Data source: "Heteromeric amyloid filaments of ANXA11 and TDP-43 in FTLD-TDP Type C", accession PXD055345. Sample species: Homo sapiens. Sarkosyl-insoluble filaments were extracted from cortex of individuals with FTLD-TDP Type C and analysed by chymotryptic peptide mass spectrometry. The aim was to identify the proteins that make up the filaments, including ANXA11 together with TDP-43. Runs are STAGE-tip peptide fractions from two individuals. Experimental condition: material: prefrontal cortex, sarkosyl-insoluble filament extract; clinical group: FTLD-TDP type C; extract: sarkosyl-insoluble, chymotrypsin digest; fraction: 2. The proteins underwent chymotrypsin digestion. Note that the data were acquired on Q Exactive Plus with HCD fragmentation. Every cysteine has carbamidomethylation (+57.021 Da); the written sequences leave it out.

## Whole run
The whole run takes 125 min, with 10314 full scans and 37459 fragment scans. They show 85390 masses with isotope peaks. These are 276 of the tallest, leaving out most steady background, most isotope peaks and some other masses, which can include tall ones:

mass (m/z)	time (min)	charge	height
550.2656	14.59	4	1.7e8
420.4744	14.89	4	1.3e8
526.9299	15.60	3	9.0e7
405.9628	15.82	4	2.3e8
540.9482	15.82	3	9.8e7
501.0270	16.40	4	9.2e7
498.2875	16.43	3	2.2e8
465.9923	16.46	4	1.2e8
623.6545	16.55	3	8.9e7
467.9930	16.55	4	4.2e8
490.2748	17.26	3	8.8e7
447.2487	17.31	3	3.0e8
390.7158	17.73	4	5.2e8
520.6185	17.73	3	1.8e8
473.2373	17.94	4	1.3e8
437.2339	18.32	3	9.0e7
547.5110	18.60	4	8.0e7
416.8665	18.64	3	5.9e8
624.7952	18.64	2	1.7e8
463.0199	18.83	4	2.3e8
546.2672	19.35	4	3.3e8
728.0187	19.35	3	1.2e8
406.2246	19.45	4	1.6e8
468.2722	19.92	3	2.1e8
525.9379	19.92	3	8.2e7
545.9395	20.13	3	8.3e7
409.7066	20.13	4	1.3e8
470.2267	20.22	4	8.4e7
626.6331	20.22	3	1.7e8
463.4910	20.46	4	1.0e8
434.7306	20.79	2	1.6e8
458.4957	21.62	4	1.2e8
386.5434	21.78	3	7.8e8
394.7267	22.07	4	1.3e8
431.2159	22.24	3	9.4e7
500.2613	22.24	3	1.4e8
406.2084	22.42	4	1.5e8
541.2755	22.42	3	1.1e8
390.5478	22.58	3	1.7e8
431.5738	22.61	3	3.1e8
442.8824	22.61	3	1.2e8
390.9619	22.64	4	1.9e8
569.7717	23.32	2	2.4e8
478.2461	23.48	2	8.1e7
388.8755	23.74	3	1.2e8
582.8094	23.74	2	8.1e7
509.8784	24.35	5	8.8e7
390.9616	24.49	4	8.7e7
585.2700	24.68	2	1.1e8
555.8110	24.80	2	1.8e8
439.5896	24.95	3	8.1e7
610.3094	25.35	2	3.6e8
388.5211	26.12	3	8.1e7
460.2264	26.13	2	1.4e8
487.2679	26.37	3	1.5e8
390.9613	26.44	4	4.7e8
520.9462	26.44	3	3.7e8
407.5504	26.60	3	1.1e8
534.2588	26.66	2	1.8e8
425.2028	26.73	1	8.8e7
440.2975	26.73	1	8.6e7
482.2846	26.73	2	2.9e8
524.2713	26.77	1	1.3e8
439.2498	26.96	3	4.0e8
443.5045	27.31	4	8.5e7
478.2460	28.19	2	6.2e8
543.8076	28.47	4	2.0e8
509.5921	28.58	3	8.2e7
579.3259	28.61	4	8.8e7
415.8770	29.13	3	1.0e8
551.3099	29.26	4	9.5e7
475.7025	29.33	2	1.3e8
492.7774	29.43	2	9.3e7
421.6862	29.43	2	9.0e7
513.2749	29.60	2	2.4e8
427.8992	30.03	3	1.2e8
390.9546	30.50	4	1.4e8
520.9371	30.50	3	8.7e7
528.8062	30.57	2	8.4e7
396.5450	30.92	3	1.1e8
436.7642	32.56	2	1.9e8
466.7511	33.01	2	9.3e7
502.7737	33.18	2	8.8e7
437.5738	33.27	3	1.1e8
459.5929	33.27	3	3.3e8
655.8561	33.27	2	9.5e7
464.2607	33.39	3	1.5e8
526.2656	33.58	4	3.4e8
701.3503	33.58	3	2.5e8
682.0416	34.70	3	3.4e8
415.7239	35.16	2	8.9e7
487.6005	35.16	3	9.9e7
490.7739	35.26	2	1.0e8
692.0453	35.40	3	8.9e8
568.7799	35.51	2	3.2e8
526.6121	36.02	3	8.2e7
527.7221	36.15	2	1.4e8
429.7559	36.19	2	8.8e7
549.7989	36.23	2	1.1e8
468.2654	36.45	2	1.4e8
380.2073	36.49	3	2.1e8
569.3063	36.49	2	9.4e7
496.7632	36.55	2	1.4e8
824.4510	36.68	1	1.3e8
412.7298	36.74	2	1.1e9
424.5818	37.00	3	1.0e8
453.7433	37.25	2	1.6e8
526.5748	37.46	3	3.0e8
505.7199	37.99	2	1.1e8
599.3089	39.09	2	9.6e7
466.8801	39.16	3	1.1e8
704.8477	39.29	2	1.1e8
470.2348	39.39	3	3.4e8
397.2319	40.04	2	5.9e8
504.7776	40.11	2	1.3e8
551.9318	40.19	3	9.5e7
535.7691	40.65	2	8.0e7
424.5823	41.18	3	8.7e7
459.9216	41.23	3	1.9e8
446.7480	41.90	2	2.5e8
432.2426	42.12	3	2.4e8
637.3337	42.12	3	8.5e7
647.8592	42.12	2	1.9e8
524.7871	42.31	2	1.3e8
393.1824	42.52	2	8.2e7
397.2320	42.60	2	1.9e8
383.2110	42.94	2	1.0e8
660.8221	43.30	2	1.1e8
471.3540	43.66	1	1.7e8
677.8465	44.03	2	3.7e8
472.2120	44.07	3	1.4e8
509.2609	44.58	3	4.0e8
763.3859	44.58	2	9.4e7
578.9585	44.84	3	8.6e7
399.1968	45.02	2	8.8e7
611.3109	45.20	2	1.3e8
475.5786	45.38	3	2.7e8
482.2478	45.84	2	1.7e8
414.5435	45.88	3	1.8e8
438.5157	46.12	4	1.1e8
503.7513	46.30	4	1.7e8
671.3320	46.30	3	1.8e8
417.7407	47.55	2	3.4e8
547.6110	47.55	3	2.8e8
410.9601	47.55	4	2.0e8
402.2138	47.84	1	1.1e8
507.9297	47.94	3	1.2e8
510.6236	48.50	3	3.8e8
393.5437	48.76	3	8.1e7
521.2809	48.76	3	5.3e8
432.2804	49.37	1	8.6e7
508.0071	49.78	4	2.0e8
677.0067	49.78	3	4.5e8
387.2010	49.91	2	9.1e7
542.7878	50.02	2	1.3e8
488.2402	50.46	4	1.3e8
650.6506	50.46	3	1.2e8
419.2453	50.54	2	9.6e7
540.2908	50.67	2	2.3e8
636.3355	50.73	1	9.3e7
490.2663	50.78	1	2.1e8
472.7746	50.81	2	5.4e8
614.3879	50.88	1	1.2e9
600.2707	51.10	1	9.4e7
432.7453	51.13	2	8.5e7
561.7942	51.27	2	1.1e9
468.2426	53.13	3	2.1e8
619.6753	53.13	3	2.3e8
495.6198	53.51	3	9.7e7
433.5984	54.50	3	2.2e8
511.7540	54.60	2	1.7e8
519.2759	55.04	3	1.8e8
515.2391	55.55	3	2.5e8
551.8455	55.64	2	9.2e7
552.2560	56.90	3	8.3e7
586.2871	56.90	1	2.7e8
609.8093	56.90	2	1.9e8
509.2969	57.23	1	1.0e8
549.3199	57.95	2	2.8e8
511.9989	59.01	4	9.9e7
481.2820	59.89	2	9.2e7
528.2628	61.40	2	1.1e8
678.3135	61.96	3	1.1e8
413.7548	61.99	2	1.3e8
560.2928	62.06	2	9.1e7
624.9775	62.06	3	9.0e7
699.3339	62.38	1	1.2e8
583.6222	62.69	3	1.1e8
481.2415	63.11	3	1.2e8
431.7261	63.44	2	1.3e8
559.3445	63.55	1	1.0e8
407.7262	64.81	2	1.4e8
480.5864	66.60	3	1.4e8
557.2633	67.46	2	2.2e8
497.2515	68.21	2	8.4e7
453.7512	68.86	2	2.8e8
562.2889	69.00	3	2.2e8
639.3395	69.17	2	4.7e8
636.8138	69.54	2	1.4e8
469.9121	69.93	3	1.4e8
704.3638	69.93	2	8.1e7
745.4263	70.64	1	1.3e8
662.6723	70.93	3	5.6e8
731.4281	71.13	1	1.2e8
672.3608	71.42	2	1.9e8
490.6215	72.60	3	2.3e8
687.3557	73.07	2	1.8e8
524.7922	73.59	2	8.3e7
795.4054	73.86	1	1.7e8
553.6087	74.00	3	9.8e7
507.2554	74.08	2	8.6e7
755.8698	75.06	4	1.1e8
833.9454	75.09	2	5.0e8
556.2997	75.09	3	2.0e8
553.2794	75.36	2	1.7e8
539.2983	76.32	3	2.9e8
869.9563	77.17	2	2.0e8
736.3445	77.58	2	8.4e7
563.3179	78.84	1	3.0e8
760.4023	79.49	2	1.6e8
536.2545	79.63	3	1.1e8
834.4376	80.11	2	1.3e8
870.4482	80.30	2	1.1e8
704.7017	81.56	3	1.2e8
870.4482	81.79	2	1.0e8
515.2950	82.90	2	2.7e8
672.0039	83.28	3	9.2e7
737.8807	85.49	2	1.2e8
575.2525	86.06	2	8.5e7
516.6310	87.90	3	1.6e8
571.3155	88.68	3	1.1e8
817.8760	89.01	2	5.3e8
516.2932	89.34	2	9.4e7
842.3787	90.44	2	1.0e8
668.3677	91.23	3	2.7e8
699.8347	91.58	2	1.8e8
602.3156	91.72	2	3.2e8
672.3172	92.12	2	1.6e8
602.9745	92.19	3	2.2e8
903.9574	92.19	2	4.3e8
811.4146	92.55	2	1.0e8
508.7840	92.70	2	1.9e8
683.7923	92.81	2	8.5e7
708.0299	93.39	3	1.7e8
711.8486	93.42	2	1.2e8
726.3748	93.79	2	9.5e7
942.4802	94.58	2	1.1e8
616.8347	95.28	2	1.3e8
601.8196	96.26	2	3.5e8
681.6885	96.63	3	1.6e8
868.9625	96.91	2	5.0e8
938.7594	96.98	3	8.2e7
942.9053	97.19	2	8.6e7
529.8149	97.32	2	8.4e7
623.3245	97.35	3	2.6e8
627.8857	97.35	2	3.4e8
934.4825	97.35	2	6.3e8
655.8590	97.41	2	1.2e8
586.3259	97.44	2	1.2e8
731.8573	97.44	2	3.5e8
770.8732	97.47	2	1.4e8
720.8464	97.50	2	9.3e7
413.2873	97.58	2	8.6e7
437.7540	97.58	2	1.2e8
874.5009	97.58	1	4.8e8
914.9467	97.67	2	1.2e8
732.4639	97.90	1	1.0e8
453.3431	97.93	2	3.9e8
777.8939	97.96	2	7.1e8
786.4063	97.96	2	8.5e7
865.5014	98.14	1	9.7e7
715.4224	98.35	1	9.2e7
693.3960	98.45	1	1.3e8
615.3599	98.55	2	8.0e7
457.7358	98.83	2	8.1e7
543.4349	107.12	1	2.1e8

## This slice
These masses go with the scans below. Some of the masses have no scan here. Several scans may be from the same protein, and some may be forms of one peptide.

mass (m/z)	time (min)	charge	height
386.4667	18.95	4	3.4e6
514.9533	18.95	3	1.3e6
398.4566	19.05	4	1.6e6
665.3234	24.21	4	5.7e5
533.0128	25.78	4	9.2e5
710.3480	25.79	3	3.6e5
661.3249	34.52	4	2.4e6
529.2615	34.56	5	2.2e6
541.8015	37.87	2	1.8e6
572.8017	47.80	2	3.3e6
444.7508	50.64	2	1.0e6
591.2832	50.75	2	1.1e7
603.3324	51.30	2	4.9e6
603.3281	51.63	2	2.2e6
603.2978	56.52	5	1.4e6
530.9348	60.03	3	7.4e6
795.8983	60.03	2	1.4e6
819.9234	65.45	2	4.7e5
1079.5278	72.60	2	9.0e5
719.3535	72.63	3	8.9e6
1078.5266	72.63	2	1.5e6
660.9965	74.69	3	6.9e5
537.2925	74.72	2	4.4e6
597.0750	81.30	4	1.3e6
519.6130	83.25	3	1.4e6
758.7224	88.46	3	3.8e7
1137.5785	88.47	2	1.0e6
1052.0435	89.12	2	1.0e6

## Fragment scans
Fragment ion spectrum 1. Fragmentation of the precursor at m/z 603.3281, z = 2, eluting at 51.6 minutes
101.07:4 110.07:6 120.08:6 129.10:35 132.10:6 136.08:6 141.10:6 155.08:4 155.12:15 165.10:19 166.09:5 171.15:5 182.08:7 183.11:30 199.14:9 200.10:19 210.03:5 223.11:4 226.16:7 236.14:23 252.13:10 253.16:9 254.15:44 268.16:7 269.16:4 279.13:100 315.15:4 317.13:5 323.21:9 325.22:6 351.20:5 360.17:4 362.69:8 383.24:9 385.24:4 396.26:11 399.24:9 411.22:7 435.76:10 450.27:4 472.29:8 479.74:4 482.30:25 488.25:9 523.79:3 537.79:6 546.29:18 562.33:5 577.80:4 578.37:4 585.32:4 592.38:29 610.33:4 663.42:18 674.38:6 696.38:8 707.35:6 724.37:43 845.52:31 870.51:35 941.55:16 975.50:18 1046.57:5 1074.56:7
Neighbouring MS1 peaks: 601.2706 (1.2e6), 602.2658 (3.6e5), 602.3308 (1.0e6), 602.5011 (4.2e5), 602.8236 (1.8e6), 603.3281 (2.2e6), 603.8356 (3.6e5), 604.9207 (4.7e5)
Call: IERPNNPPGVL - fairly high, 90%
Matched peaks: 132.10 = y1 | 385.24 = y4 | 482.30 = y5 | 399.24 = b3 | 610.33 = b5 | 724.37 = b6 | 362.69 = b6^2 | 411.22 = b7^2 | 975.50 = b9 | 488.25 = b9^2 | 1074.56 = b10 | 537.79 = b10^2 | 707.35 = b6-NH3 | 479.74 = b9-NH3^2 | 696.38 = a6 | 1046.57 = a10

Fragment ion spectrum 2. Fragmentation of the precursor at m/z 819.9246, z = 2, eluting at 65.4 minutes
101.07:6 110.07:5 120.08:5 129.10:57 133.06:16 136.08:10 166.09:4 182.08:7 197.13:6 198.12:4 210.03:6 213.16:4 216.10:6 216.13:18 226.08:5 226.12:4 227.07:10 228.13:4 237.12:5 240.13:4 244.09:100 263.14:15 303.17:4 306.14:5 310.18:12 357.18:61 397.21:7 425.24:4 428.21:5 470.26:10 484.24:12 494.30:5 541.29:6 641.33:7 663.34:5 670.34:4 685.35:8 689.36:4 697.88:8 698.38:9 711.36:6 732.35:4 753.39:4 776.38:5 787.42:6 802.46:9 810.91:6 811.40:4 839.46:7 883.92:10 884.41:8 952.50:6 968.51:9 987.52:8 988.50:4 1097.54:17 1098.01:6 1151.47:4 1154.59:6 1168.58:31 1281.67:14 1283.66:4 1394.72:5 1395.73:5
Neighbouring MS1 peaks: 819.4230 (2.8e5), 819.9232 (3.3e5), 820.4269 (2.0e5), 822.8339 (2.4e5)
Call: DQLLAEEKNISSKY selected as M+1 - high, 99%
Matched peaks: 182.08 = y1 | 310.18 = y2 | 397.21 = y3 | 484.24 = y4 | 711.36 = y6 | 839.46 = y7 | 968.51 = y8 | 1097.54 = y9 | 1168.58 = y10 | 1281.67 = y11 | 641.33 = y11^2 | 697.88 = y12^2 | 244.09 = b2 | 357.18 = b3 | 470.26 = b4 | 541.29 = b5 | 670.34 = b6 | 1154.59 = b10 | 689.36 = y12-NH3^2 | 753.39 = y13-NH3^2 | 226.08 = b2-H2O | 227.07 = b2-NH3 | 216.10 = a2 | 810.91 = precursor-NH3^2 | 198.12 = internal-SK-H2O | 216.13 = internal-SK | 228.13 = internal-NI | 303.17 = internal-SSK | 101.07 = imm Q | 136.08 = imm Y | 698.38 = y12^2 isotope

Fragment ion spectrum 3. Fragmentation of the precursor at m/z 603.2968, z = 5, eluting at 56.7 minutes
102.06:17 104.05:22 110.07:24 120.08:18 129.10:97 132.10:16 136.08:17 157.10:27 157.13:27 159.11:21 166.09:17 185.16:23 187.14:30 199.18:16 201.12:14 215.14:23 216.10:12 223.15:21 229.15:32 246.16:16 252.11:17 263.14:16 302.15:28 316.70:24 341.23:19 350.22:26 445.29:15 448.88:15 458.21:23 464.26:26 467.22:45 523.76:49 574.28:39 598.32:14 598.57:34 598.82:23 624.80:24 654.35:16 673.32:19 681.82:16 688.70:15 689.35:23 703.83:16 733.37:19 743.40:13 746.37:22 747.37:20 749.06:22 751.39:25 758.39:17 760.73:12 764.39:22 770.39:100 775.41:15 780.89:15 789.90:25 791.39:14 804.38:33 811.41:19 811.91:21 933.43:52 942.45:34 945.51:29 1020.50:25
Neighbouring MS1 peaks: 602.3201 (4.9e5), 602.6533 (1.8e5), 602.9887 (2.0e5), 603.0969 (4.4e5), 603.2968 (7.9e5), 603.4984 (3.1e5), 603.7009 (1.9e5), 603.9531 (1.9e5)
Call: no reliable match

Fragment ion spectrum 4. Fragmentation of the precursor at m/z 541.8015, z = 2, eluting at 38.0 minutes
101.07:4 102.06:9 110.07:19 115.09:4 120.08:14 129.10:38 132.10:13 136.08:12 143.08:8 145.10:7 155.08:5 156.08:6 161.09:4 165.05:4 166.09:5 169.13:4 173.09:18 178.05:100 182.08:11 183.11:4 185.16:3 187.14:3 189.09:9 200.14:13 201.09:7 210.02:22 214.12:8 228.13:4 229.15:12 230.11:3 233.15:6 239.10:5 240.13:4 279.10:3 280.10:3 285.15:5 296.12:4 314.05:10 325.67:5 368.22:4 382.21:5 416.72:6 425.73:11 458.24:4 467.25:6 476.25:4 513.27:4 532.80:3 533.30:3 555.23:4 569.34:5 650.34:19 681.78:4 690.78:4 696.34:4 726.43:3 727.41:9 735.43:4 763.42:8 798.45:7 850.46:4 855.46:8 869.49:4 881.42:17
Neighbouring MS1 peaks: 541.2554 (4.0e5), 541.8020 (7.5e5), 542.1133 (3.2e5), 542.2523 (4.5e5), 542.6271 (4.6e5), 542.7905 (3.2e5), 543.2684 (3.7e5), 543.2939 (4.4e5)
Call: NLERHISTL - high, 99%
Matched peaks: 132.10 = y1 | 233.15 = y2 | 726.43 = y6 | 855.46 = y7 | 228.13 = b2 | 513.27 = b4 | 650.34 = b5 | 325.67 = b5^2 | 763.42 = b6 | 382.21 = b6^2 | 850.46 = b7 | 425.73 = b7^2 | 476.25 = b8^2 | 416.72 = b7-H2O^2 | 467.25 = b8-H2O^2 | 200.14 = a2 | 735.43 = a6 | 532.80 = precursor-H2O^2 | 102.06 = imm E | 110.07 = imm H

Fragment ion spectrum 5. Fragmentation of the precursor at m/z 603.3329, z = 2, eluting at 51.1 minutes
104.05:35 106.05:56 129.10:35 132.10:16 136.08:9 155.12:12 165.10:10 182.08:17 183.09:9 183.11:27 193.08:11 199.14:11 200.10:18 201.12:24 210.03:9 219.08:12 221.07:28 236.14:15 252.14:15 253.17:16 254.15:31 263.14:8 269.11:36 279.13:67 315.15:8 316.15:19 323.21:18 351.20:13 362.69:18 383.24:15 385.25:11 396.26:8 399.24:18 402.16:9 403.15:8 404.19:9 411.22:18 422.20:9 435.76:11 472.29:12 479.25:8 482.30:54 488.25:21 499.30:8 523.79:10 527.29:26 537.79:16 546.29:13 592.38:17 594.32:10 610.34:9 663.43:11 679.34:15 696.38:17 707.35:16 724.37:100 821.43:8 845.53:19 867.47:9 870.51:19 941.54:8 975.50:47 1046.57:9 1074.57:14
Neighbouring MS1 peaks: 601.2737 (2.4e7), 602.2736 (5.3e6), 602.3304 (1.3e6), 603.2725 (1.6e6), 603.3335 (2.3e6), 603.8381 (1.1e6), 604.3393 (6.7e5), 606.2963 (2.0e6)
The same precursor as scan 1. The peaks in common include that scan's b7^2, b9, b9^2, b10, b10^2, y1, y4 and y5.
Call: IERPNNPPGVL - high, 99%
Matched peaks: 132.10 = y1 | 385.25 = y4 | 482.30 = y5 | 399.24 = b3 | 610.34 = b5 | 724.37 = b6 | 362.69 = b6^2 | 821.43 = b7 | 411.22 = b7^2 | 975.50 = b9 | 488.25 = b9^2 | 1074.57 = b10 | 537.79 = b10^2 | 707.35 = b6-NH3 | 479.25 = b9-H2O^2 | 696.38 = a6 | 1046.57 = a10 | 252.14 = internal-PPG | 254.15 = internal-PGV | 351.20 = internal-PPGV

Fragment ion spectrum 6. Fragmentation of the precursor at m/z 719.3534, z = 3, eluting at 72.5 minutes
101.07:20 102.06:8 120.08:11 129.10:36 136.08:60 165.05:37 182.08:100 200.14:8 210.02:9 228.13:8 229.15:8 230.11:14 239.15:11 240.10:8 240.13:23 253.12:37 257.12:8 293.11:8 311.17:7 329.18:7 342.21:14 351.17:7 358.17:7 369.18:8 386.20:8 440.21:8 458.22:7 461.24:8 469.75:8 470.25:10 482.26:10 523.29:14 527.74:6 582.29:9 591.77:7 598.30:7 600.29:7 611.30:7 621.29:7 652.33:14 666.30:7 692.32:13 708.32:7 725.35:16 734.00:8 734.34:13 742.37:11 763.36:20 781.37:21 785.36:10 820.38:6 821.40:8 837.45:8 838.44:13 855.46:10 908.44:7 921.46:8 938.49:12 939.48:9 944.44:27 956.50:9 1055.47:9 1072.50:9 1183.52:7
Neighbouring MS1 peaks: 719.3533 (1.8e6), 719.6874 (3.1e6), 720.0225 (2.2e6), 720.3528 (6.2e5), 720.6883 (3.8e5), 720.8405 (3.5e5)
Call: QKEIENLTQQYEEKAAAY - high, 99%
Matched peaks: 182.08 = y1 | 253.12 = y2 | 523.29 = y5 | 652.33 = y6 | 781.37 = y7 | 944.44 = y8 | 1072.50 = y9 | 386.20 = b3 | 742.37 = b6 | 855.46 = b7 | 956.50 = b8 | 763.36 = y7-H2O | 1055.47 = y9-NH3 | 527.74 = y9-H2O^2 | 1183.52 = y10-NH3 | 591.77 = y10-H2O^2 | 820.38 = y14-H2O^2 | 239.15 = b2-H2O | 240.13 = b2-NH3 | 120.08 = b2-H2O^2 | 369.18 = b3-NH3 | 482.26 = b4-NH3 | 611.30 = b5-NH3 | 725.35 = b6-NH3 | 837.45 = b7-H2O | 838.44 = b7-NH3 | 938.49 = b8-H2O | 939.48 = b8-NH3 | 469.75 = b8-H2O^2 | 470.25 = b8-NH3^2 | 598.30 = b10-NH3^2 | 908.44 = b15-NH3^2 | 101.07 = a1 | 200.14 = internal-KA | 228.13 = internal-NL | 230.11 = internal-TQ | 257.12 = internal-QQ | 293.11 = internal-YE | 311.17 = internal-NLT-H2O | 329.18 = internal-NLT | 342.21 = internal-KAAA | 358.17 = internal-TQQ | 458.22 = internal-ENLT | 102.06 = imm E | 136.08 = imm Y

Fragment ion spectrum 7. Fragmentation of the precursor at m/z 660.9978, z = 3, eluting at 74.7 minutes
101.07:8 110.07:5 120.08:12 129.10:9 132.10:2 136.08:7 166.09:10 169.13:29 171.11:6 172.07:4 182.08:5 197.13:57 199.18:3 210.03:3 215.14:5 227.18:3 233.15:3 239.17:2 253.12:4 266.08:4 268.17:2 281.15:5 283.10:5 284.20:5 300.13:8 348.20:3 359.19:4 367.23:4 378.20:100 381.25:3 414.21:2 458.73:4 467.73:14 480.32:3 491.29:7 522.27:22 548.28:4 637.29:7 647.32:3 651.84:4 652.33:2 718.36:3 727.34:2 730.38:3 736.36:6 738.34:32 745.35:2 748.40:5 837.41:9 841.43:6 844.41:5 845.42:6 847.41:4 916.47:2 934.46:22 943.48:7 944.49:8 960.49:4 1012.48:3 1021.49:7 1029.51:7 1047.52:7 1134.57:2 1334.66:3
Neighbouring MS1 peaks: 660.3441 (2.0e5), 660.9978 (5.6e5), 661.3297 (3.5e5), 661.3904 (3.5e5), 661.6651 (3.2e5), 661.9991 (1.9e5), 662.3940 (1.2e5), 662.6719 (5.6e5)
Call: no peptide assigned

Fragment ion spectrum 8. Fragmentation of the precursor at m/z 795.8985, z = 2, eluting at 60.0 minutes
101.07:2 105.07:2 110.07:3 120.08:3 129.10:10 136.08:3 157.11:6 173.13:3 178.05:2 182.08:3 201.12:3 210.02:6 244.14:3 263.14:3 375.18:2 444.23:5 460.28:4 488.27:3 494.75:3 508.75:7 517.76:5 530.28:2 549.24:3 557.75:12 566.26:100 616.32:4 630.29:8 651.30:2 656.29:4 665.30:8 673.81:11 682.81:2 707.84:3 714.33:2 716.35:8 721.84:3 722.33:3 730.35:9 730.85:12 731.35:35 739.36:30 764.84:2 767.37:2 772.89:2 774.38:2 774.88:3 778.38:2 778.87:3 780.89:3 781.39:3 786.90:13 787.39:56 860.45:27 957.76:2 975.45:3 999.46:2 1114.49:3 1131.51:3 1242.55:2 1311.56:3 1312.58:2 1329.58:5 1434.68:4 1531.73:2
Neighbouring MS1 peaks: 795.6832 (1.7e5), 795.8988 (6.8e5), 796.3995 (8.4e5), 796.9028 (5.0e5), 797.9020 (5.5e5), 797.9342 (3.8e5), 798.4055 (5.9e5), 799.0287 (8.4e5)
Call: RSMLQDREDQSIL - high, 99%
Matched peaks: 460.28 = y4 | 860.45 = y7 | 1434.68 = y12 | 244.14 = b2 | 375.18 = b3 | 488.27 = b4 | 616.32 = b5 | 731.35 = b6 | 444.23 = b7^2 | 508.75 = b8^2 | 1131.51 = b9 | 566.26 = b9^2 | 630.29 = b10^2 | 673.81 = b11^2 | 730.35 = b12^2 | 714.33 = b6-NH3 | 999.46 = b8-NH3 | 1114.49 = b9-NH3 | 557.75 = b9-NH3^2 | 1242.55 = b10-NH3 | 1329.58 = b11-NH3 | 665.30 = b11-NH3^2 | 721.84 = b12-NH3^2 | 786.90 = precursor-H2O^2 | 787.39 = precursor-NH3^2 | 173.13 = internal-SI-CO | 201.12 = internal-SI | 101.07 = imm Q

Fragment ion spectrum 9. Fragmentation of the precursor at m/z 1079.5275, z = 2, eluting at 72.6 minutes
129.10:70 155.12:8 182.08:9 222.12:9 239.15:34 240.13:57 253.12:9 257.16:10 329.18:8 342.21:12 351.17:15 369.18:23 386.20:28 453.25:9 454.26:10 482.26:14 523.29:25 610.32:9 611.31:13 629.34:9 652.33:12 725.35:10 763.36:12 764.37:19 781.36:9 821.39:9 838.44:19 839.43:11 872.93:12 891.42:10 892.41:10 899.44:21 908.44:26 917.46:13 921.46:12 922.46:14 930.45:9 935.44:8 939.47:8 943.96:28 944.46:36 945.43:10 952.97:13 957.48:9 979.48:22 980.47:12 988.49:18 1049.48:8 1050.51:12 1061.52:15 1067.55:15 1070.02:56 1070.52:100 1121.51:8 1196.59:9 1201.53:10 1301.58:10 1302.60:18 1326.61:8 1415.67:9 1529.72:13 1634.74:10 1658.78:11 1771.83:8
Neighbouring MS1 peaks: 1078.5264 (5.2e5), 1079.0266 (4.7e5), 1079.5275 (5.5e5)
Call: QKEIENLTQ(deam)QYEEKAAAY selected as M+1 - low, 45%; alternatively QKEIENLTQQ(deam)YEEKAAAY selected as M+1 - very low, 35%; alternatively QKEIEN(deam)LTQQYEEKAAAY selected as M+1 - very low, 10%
Matched peaks (first sequence): 182.08 = y1 | 253.12 = y2 | 523.29 = y5 | 652.33 = y6 | 781.36 = y7 | 1201.53 = y10 | 1302.60 = y11 | 1415.67 = y12 | 1529.72 = y13 | 1658.78 = y14 | 1771.83 = y15 | 257.16 = b2 | 386.20 = b3 | 1634.74 = b13 | 917.46 = b15^2 | 952.97 = b16^2 | 988.49 = b17^2 | 763.36 = y7-H2O | 239.15 = b2-H2O | 240.13 = b2-NH3 | 369.18 = b3-NH3 | 482.26 = b4-NH3 | 610.32 = b5-H2O | 611.31 = b5-NH3 | 725.35 = b6-NH3 | 838.44 = b7-NH3 | 939.47 = b8-NH3 | 1067.55 = b9-H2O | 1196.59 = b10-NH3 | 872.93 = b14-H2O^2 | 908.44 = b15-H2O^2 | 943.96 = b16-H2O^2 | 944.46 = b16-NH3^2 | 979.48 = b17-H2O^2 | 1070.02 = precursor-H2O^2 | 1070.52 = precursor-NH3^2 | 329.18 = internal-NLT | 342.21 = internal-KAAA | 764.37 = y7-H2O isotope

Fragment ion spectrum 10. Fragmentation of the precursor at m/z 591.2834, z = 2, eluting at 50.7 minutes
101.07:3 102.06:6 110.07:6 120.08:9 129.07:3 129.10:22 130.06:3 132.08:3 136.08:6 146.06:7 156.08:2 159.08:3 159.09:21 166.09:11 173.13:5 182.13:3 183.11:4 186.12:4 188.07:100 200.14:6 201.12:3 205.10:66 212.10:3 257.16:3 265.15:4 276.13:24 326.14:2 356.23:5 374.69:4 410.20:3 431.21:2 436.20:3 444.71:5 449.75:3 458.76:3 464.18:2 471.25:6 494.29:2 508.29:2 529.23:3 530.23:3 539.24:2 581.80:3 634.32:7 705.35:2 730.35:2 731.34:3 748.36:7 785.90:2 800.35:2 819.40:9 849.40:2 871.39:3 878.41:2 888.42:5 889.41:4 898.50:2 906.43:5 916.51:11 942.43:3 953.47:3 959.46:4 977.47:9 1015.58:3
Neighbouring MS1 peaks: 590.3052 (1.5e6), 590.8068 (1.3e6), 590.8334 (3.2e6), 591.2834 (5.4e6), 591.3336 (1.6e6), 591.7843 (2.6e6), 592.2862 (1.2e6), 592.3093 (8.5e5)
Call: AGKVDYNASAW - high, 99%
Matched peaks: 205.10 = y1 | 276.13 = y2 | 129.07 = b2 | 257.16 = b3 | 356.23 = b4 | 471.25 = b5 | 634.32 = b6 | 748.36 = b7 | 374.69 = b7^2 | 819.40 = b8 | 410.20 = b8^2 | 906.43 = b9 | 977.47 = b10 | 530.23 = y5-H2O | 730.35 = b7-H2O | 731.34 = b7-NH3 | 888.42 = b9-H2O | 889.41 = b9-NH3 | 444.71 = b9-H2O^2 | 959.46 = b10-H2O | 101.07 = a2 | 159.08 = internal-AS | 186.12 = internal-GK | 464.18 = internal-DYNA | 136.08 = imm Y | 159.09 = imm W

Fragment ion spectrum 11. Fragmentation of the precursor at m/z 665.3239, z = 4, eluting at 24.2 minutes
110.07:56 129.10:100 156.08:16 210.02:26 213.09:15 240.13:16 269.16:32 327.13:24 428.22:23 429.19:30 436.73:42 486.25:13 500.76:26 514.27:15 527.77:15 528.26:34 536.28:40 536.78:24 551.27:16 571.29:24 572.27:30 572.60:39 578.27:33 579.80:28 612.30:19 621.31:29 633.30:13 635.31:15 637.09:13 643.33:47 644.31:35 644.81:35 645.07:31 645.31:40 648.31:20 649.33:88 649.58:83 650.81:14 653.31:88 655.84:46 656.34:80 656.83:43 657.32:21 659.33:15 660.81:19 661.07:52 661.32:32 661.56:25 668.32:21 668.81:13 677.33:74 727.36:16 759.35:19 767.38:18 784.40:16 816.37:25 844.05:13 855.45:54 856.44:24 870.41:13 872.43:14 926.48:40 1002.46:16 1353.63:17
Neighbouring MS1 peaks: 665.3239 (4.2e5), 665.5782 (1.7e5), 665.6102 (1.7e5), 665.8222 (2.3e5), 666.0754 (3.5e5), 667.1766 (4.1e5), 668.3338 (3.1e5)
Call: KKERNTDQASM(ox)PDNTAAQKVCHL - high, 99%
Matched peaks: 269.16 = y2 | 429.19 = y3 | 528.26 = y4 | 656.34 = y5 | 784.40 = y6 | 855.45 = y7 | 428.22 = y7^2 | 926.48 = y8 | 514.27 = y9^2 | 571.29 = y10^2 | 677.33 = y12^2 | 844.05 = y22^3 | 633.30 = y22^4 | 129.10 = b2^2 | 436.73 = b7^2 | 500.76 = b8^2 | 536.28 = b9^2 | 579.80 = b10^2 | 653.31 = b11^2 | 759.35 = b13^2 | 816.37 = b14^2 | 578.27 = b15^3 | 668.32 = b18^3 | 767.38 = y6-NH3 | 668.81 = y12-NH3^2 | 527.77 = b9-NH3^2 | 644.31 = b11-H2O^2 | 649.33 = precursor-CH4SO^4 | 660.81 = precursor-H2O^4 | 661.07 = precursor-NH3^4 | 213.09 = internal-PD | 327.13 = internal-PDN | 110.07 = imm H | 644.81 = b11-H2O^2 isotope | 645.31 = b11-H2O^2 2nd isotope | 649.58 = precursor-CH4SO^4 isotope | 661.32 = precursor-NH3^4 isotope

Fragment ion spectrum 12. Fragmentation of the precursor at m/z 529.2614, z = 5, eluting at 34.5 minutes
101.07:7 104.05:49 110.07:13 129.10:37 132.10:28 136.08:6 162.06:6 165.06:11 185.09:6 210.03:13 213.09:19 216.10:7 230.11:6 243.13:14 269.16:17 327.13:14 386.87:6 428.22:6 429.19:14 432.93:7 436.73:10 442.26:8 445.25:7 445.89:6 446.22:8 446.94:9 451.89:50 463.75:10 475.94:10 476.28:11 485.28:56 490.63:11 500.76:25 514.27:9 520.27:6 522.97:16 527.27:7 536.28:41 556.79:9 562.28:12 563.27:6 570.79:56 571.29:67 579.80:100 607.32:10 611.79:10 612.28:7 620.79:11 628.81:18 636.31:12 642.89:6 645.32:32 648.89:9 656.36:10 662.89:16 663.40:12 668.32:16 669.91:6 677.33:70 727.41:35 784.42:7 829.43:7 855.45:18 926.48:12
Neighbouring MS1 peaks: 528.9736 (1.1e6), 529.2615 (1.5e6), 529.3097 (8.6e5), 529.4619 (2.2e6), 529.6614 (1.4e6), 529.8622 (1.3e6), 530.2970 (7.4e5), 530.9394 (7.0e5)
Relative to scan 11, this peptide measures about 16.00 Da lighter. The peaks in common include scan 11's y3, y5, y6, y7, y8, y9^2, y10^2 and y12^2. Shifted by that mass, divided by the ion's charge: that scan's b11^2 to 645.32.
Call: KKERNTDQASMPDNTAAQKVCHL - high, 99%
Matched peaks: 132.10 = y1 | 269.16 = y2 | 429.19 = y3 | 656.36 = y5 | 784.42 = y6 | 855.45 = y7 | 926.48 = y8 | 463.75 = y8^2 | 514.27 = y9^2 | 571.29 = y10^2 | 628.81 = y11^2 | 677.33 = y12^2 | 451.89 = y12^3 | 129.10 = b2^2 | 436.73 = b7^2 | 500.76 = b8^2 | 536.28 = b9^2 | 579.80 = b10^2 | 386.87 = b10^3 | 645.32 = b11^2 | 668.32 = y12-H2O^2 | 527.27 = b9-H2O^2 | 570.79 = b10-H2O^2 | 636.31 = b11-H2O^2 | 185.09 = internal-PD-CO | 213.09 = internal-PD | 216.10 = internal-NT | 327.13 = internal-PDN | 101.07 = imm Q | 104.05 = imm M | 110.07 = imm H

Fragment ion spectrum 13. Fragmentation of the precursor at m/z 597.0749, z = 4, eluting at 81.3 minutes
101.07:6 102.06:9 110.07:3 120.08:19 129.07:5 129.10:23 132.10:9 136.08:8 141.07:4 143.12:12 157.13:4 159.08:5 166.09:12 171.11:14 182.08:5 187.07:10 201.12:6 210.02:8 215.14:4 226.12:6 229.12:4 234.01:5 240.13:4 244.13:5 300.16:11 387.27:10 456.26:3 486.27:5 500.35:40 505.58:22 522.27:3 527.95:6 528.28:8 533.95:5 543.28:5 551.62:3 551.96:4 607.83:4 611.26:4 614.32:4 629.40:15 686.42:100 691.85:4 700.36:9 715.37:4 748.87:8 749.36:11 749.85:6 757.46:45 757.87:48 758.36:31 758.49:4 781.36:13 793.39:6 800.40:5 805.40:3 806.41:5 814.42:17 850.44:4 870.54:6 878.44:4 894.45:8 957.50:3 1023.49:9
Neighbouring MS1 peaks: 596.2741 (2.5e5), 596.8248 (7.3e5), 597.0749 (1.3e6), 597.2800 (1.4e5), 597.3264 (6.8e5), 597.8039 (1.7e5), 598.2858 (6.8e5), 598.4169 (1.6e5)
Call: DKNKQTLEKENADLAGELRVL selected as M+1 - high, 98%
Matched peaks: 132.10 = y1 | 387.27 = y3 | 500.35 = y4 | 629.40 = y5 | 686.42 = y6 | 757.46 = y7 | 870.54 = y8 | 244.13 = b2 | 486.27 = b4 | 614.32 = b5 | 715.37 = b6 | 957.50 = b8 | 607.83 = b10^2 | 700.36 = b12^2 | 757.87 = b13^2 | 505.58 = b13^3 | 814.42 = b14^2 | 543.28 = b14^3 | 878.44 = b16^2 | 226.12 = b2-H2O | 691.85 = b12-NH3^2 | 748.87 = b13-H2O^2 | 749.36 = b13-NH3^2 | 805.40 = b14-H2O^2 | 129.07 = internal-AG | 159.08 = internal-AD-CO | 187.07 = internal-AD | 201.12 = internal-DL-CO | 215.14 = internal-TL | 229.12 = internal-DL | 300.16 = internal-ADL | 456.26 = internal-GELR | 101.07 = imm Q | 102.06 = imm E

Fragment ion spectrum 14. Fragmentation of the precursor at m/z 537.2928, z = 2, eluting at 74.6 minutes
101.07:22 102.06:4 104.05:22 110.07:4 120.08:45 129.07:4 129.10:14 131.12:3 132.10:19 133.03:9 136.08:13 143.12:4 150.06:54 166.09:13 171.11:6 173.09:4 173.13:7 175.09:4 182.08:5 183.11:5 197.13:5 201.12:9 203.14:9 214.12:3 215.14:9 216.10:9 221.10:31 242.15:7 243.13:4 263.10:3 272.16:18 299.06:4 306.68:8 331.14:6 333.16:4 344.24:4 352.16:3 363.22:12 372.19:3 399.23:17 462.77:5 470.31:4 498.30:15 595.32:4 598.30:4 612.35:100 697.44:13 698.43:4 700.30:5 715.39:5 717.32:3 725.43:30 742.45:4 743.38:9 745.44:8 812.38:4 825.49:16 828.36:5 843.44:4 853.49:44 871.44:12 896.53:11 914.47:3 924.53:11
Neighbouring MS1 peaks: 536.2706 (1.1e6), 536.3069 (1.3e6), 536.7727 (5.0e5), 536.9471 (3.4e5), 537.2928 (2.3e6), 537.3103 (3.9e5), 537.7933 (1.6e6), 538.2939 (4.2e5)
Call: RLEVNLQAM - fairly high, 90%
Matched peaks: 150.06 = y1 | 221.10 = y2 | 399.23 = b3 | 498.30 = b4 | 612.35 = b5 | 306.68 = b5^2 | 725.43 = b6 | 363.22 = b6^2 | 853.49 = b7 | 924.53 = b8 | 462.77 = b8^2 | 331.14 = y3-H2O | 595.32 = b5-NH3 | 470.31 = a4 | 825.49 = a7 | 896.53 = a8 | 214.12 = internal-VN | 215.14 = internal-LE-CO | 242.15 = internal-LQ | 243.13 = internal-LE | 101.07 = imm Q | 102.06 = imm E | 104.05 = imm M

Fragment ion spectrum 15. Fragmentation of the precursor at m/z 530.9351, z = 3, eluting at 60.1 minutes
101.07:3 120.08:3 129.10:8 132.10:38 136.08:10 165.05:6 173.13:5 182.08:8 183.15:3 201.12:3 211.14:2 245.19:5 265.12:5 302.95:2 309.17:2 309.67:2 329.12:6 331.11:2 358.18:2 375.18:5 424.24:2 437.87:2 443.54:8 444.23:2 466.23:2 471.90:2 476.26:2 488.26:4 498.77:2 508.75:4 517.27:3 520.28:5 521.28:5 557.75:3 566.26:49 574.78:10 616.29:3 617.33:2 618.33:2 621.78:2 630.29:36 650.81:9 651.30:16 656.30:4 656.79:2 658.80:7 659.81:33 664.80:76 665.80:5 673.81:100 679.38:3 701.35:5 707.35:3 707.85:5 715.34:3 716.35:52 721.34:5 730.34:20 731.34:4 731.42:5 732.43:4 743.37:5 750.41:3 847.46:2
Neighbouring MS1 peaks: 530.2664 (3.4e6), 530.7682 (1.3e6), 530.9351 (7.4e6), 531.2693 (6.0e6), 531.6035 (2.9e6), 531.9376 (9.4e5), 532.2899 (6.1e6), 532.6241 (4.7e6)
Same neutral mass as scan 8, in a different charge state and at about the same time. Shared peaks include scan 8's b4, b6, b7^2, b8^2, b9^2, b10^2, b11^2 and b12^2.
Call: RSMLQDREDQSIL - high, 99%
Matched peaks: 132.10 = y1 | 245.19 = y2 | 375.18 = b3 | 488.26 = b4 | 731.34 = b6 | 444.23 = b7^2 | 508.75 = b8^2 | 566.26 = b9^2 | 630.29 = b10^2 | 673.81 = b11^2 | 730.34 = b12^2 | 557.75 = b9-NH3^2 | 621.78 = b10-NH3^2 | 664.80 = b11-H2O^2 | 721.34 = b12-H2O^2 | 173.13 = internal-SI-CO | 201.12 = internal-SI | 101.07 = imm Q

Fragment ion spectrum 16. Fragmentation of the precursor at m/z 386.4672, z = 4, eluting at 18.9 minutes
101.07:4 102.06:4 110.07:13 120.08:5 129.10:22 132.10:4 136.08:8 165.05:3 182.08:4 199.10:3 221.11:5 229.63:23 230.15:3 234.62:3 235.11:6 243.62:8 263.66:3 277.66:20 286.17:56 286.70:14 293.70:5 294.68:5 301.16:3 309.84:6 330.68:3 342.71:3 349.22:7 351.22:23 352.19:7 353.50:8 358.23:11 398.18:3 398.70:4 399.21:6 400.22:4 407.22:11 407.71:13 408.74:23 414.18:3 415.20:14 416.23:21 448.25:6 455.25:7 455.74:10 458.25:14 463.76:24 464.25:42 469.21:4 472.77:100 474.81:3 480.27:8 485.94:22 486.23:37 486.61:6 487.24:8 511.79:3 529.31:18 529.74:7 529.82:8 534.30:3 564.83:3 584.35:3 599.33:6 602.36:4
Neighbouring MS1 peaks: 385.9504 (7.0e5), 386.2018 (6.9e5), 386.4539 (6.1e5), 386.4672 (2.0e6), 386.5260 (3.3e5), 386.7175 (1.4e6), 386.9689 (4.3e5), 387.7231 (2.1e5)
Call: SGRNALQDEKRRL - high, 99%
Matched peaks: 132.10 = y1 | 286.70 = y4^2 | 351.22 = y5^2 | 408.74 = y6^2 | 472.77 = y7^2 | 529.31 = y8^2 | 564.83 = y9^2 | 485.94 = y12^3 | 301.16 = b3 | 415.20 = b4 | 243.62 = b5^2 | 599.33 = b6 | 342.71 = y5-NH3^2 | 400.22 = y6-NH3^2 | 463.76 = y7-H2O^2 | 464.25 = y7-NH3^2 | 398.18 = b4-NH3 | 199.10 = b4-H2O^2 | 469.21 = b5-NH3 | 234.62 = b5-H2O^2 | 235.11 = b5-NH3^2 | 101.07 = imm Q | 102.06 = imm E

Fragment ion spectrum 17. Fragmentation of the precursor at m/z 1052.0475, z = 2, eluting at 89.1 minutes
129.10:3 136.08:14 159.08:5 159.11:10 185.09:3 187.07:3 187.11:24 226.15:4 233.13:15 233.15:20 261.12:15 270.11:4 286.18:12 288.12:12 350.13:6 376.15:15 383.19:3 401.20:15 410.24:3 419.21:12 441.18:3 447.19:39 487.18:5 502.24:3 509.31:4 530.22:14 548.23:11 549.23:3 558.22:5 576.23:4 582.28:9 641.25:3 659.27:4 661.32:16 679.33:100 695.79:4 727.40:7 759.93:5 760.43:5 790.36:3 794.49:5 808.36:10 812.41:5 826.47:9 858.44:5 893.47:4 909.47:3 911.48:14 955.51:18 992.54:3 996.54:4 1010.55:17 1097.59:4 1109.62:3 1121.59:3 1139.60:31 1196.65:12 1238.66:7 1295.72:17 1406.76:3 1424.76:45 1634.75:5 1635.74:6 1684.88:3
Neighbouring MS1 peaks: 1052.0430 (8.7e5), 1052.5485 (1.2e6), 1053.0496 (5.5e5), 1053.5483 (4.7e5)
Call: SVVPSPKVSDTVVEPYN(deam)ATL - high, 98%
Matched peaks: 233.15 = y2 | 419.21 = y4 | 582.28 = y5 | 679.33 = y6 | 808.36 = y7 | 909.47 = y17^2 | 187.11 = b2 | 286.18 = b3 | 794.49 = b8 | 996.54 = b10 | 1097.59 = b11 | 1196.65 = b12 | 1295.72 = b13 | 1424.76 = b14 | 1684.88 = b16 | 401.20 = y4-H2O | 661.32 = y6-H2O | 790.36 = y7-H2O | 1406.76 = b14-H2O | 159.11 = a2 | 159.08 = internal-N(deam)A-CO | 185.09 = internal-PS | 187.07 = internal-N(deam)A | 226.15 = internal-PK | 233.13 = internal-PY-CO | 261.12 = internal-PY | 270.11 = internal-N(deam)AT-H2O | 288.12 = internal-N(deam)AT | 350.13 = internal-YN(deam)A | 376.15 = internal-PYN(deam) | 410.24 = internal-PSPK | 447.19 = internal-PYN(deam)A | 509.31 = internal-PSPKV | 548.23 = internal-PYN(deam)AT | 136.08 = imm Y

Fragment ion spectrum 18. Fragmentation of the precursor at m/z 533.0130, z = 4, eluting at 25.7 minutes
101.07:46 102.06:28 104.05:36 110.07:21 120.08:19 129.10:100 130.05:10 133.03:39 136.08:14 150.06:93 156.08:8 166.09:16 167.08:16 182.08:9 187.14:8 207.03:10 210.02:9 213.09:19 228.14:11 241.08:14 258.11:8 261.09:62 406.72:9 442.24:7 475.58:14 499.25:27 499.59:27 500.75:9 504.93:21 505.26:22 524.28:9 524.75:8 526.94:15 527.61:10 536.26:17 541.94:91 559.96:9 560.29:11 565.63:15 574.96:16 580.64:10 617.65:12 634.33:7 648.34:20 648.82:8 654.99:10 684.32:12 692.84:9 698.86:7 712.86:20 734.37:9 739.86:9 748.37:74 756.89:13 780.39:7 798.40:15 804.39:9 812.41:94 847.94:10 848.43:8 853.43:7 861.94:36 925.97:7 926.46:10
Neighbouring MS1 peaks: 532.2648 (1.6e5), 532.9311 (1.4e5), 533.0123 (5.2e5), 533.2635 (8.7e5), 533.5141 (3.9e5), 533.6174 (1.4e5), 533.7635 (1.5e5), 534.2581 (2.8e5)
Call: KKALDEETRSHEAQVQEM - fairly high, 90%
Matched peaks: 150.06 = y1 | 129.10 = b2^2 | 648.34 = b11^2 | 712.86 = b12^2 | 475.58 = b12^3 | 748.37 = b13^2 | 499.25 = b13^3 | 812.41 = b14^2 | 541.94 = b14^3 | 861.94 = b15^2 | 574.96 = b15^3 | 925.97 = b16^2 | 617.65 = b16^3 | 261.09 = y2-H2O | 739.86 = b13-NH3^2 | 853.43 = b15-NH3^2 | 228.14 = internal-QV | 258.11 = internal-QE | 101.07 = imm Q | 102.06 = imm E | 104.05 = imm M | 110.07 = imm H | 499.59 = b13^3 isotope

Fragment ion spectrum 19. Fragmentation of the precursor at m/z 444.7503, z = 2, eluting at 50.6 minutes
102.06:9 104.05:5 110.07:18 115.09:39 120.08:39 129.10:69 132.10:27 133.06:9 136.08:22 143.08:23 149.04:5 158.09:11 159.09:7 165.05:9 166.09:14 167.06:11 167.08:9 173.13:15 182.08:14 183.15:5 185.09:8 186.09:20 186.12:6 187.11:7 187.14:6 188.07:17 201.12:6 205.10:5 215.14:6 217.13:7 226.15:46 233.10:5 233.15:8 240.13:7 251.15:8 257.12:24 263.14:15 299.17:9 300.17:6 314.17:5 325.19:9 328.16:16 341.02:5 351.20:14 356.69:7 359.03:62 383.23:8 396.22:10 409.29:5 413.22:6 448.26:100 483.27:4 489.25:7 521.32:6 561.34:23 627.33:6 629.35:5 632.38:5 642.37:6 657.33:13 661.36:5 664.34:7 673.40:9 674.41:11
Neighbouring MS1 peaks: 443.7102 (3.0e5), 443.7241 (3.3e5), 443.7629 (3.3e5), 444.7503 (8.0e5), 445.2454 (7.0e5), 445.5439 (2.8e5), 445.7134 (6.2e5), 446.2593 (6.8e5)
Call: AANAIPKGF - high, 99%
Matched peaks: 166.09 = y1 | 351.20 = y3 | 448.26 = y4 | 561.34 = y5 | 632.38 = y6 | 143.08 = b2 | 257.12 = b3 | 328.16 = b4 | 205.10 = y2-H2O | 325.19 = b7-NH3^2 | 115.09 = a2 | 300.17 = a4 | 299.17 = internal-NAI | 396.22 = internal-NAIP | 120.08 = imm F

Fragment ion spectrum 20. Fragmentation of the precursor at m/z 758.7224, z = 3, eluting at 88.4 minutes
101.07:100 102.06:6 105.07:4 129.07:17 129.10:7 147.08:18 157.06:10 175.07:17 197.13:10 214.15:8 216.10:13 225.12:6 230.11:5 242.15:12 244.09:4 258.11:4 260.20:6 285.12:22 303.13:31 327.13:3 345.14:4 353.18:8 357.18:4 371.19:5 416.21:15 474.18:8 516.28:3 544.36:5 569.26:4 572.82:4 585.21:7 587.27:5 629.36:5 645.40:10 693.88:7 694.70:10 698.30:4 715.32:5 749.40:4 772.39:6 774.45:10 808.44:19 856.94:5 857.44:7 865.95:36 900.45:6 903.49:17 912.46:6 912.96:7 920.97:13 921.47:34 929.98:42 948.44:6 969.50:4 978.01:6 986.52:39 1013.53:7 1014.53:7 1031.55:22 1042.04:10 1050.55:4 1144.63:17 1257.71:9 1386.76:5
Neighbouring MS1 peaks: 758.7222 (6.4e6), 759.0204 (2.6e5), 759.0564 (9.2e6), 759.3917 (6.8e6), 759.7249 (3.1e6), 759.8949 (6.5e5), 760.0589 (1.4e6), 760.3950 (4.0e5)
Call: SSQLQDTQELLQEETRQKL - high, 99%
Matched peaks: 260.20 = y2 | 544.36 = y4 | 645.40 = y5 | 774.45 = y6 | 903.49 = y7 | 1031.55 = y8 | 516.28 = y8^2 | 1144.63 = y9 | 572.82 = y9^2 | 1257.71 = y10 | 629.36 = y10^2 | 1386.76 = y11 | 693.88 = y11^2 | 808.44 = y13^2 | 865.95 = y14^2 | 929.98 = y15^2 | 986.52 = y16^2 | 1050.55 = y17^2 | 175.07 = b2 | 303.13 = b3 | 416.21 = b4 | 1013.53 = y8-H2O | 1014.53 = y8-NH3 | 749.40 = y12-NH3^2 | 856.94 = y14-H2O^2 | 857.44 = y14-NH3^2 | 920.97 = y15-H2O^2 | 921.47 = y15-NH3^2 | 978.01 = y16-NH3^2 | 1042.04 = y17-NH3^2 | 157.06 = b2-H2O | 285.12 = b3-H2O | 147.08 = a2 | 214.15 = internal-QL-CO | 216.10 = internal-SQ | 230.11 = internal-TQ | 242.15 = internal-QL | 244.09 = internal-QD | 258.11 = internal-QE | 327.13 = internal-QDT-H2O | 345.14 = internal-QDT | 353.18 = internal-QEL-H2O | 357.18 = internal-LQD | 371.19 = internal-QEL | 474.18 = internal-DTQE | 101.07 = imm Q | 102.06 = imm E

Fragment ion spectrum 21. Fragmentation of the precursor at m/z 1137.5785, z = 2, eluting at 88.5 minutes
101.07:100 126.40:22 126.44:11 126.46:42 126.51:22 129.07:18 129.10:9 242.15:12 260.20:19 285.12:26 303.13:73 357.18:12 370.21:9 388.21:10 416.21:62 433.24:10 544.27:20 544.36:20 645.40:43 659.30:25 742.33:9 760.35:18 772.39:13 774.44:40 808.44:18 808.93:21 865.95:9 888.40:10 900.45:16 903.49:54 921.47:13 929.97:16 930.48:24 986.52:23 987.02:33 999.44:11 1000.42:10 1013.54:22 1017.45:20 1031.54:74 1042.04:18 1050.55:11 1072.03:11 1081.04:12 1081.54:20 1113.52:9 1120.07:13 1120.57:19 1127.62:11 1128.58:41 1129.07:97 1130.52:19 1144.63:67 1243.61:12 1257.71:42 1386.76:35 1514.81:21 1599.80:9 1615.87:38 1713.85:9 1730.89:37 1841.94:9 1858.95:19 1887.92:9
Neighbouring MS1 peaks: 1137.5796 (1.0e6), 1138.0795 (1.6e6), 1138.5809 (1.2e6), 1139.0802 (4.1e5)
Same neutral mass as scan 20, at another charge and at about the same time. Shared peaks include that scan's y9, y10, y11, y13^2, y14^2, y15^2, y16^2 and y17^2.
Call: SSQLQDTQELLQEETRQKL - high, 99%
Matched peaks: 260.20 = y2 | 544.36 = y4 | 645.40 = y5 | 774.44 = y6 | 903.49 = y7 | 1031.54 = y8 | 1144.63 = y9 | 1257.71 = y10 | 1386.76 = y11 | 1514.81 = y12 | 1615.87 = y13 | 808.44 = y13^2 | 1730.89 = y14 | 865.95 = y14^2 | 1858.95 = y15 | 929.97 = y15^2 | 986.52 = y16^2 | 1050.55 = y17^2 | 303.13 = b3 | 416.21 = b4 | 544.27 = b5 | 659.30 = b6 | 760.35 = b7 | 888.40 = b8 | 1017.45 = b9 | 1130.52 = b10 | 1243.61 = b11 | 1072.03 = b18^2 | 1013.54 = y8-H2O | 1713.85 = y14-NH3 | 921.47 = y15-NH3^2 | 1042.04 = y17-NH3^2 | 285.12 = b3-H2O | 742.33 = b7-H2O | 999.44 = b9-H2O | 1000.42 = b9-NH3 | 1128.58 = precursor-H2O^2 | 1129.07 = precursor-NH3^2 | 242.15 = internal-QL | 357.18 = internal-LQD | 370.21 = internal-QLQ | 101.07 = imm Q | 808.93 = y13^2 isotope | 930.48 = y15^2 isotope | 987.02 = y16^2 isotope

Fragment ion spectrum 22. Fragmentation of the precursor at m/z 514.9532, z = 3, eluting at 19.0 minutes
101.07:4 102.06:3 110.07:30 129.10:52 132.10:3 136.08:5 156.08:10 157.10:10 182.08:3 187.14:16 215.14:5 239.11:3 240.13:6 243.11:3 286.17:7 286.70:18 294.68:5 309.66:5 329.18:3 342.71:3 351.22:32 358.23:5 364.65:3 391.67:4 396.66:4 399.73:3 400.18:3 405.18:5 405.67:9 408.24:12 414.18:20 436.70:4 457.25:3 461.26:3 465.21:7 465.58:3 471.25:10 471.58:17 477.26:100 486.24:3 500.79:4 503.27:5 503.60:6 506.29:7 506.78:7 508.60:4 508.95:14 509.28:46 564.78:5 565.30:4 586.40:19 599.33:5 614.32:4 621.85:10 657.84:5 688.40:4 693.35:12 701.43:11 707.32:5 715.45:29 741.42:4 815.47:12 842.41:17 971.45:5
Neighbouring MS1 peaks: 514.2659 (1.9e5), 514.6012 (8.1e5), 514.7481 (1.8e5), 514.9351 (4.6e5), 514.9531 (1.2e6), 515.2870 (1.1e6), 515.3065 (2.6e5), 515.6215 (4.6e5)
Same neutral mass as scan 16, in a different charge state and at about the same time. The peaks in common include scan 16's b6, y1, y4^2 and y5^2.
Call: SGRNALQDEKRRL - high, 99%
Matched peaks: 132.10 = y1 | 286.70 = y4^2 | 351.22 = y5^2 | 621.85 = y10^2 | 486.24 = b5 | 599.33 = b6 | 842.41 = b8 | 971.45 = b9 | 342.71 = y5-NH3^2 | 399.73 = y6-H2O^2 | 508.95 = precursor-H2O^3 | 509.28 = precursor-NH3^3 | 101.07 = imm Q | 102.06 = imm E

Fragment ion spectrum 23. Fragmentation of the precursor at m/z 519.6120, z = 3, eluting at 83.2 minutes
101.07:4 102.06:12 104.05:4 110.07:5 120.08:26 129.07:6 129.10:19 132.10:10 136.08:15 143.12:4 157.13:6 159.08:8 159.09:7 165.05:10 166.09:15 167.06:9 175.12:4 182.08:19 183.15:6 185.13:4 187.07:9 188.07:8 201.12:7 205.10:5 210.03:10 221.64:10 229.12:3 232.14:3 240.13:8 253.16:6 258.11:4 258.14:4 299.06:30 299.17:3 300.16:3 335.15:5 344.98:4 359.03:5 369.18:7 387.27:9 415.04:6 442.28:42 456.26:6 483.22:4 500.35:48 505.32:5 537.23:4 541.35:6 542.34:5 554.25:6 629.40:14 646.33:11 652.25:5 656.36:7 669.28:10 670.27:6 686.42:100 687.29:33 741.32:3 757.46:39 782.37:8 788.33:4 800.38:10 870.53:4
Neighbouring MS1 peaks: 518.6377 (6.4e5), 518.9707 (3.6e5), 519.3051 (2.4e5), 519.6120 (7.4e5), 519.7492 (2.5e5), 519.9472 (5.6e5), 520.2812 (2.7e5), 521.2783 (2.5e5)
Call: EKENADLAGELRVL - high, 99%
Matched peaks: 132.10 = y1 | 387.27 = y3 | 500.35 = y4 | 629.40 = y5 | 686.42 = y6 | 757.46 = y7 | 258.14 = b2 | 687.29 = b6 | 800.38 = b7 | 240.13 = b2-H2O | 369.18 = b3-H2O | 483.22 = b4-H2O | 554.25 = b5-H2O | 669.28 = b6-H2O | 670.27 = b6-NH3 | 335.15 = b6-H2O^2 | 782.37 = b7-H2O | 102.06 = a1 | 101.07 = internal-AG-CO | 129.07 = internal-AG | 157.13 = internal-LA-CO | 159.08 = internal-AD-CO | 185.13 = internal-LA | 187.07 = internal-AD | 201.12 = internal-DL-CO | 229.12 = internal-DL | 258.11 = internal-AGE | 300.16 = internal-ADL | 456.26 = internal-GELR

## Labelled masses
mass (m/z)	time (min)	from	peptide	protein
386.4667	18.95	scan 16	SGRNALQDEKRRL	MYH11
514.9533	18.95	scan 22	SGRNALQDEKRRL	MYH11
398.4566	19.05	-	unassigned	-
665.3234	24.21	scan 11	KKERNTDQASM(ox)PDNTAAQKVCHL	MYH11
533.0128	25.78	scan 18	KKALDEETRSHEAQVQEM	MYH11
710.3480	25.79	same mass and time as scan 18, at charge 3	KKALDEETRSHEAQVQEM	MYH11
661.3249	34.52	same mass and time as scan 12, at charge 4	KKERNTDQASMPDNTAAQKVCHL	MYH11
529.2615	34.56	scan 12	KKERNTDQASMPDNTAAQKVCHL	MYH11
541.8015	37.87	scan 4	NLERHISTL	MYH11
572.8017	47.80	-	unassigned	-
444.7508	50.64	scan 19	AANAIPKGF	MYH11
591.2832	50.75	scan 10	AGKVDYNASAW	MYH11
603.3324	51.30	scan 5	IERPNNPPGVL	MYH11
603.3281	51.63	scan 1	IERPNNPPGVL	MYH11
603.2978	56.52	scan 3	unassigned	-
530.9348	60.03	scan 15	RSMLQDREDQSIL	MYH11 (or a close relative)
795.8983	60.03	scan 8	RSMLQDREDQSIL	MYH11 (or a close relative)
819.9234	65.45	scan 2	DQLLAEEKNISSKY selected as M+1	MYH11
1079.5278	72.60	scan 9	QKEIENLTQ(deam)QYEEKAAAY selected as M+1 (uncertain)	MYH11
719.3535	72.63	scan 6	QKEIENLTQQYEEKAAAY	MYH11
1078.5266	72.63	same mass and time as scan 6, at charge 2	QKEIENLTQQYEEKAAAY	MYH11
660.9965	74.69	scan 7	unassigned	-
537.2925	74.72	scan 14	RLEVNLQAM	MYH9
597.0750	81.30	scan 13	DKNKQTLEKENADLAGELRVL selected as M+1	MYH11
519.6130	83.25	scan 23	EKENADLAGELRVL	MYH11
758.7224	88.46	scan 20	SSQLQDTQELLQEETRQKL	MYH11
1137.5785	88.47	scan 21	SSQLQDTQELLQEETRQKL	MYH11
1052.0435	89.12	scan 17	SVVPSPKVSDTVVEPYN(deam)ATL	TUBB4B (or a close relative)

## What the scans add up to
- Scans 1, 2, 4, 5, 6, 8, 9, 10, 11, 12, 13, 15, 16, 18, 19, 20, 21, 22 and 23: 13 peptides of Myosin-11 (MYH11, P35749). These scans cover residues 163-175, 362-384, 522-532, 581-591, 732-740, 1180-1197, 1223-1243, 1314-1332, 1361-1369, 1398-1415, 1454-1467 and 1722-1734 of its 1972 residues. 1 of the peptides could also come from a close relative.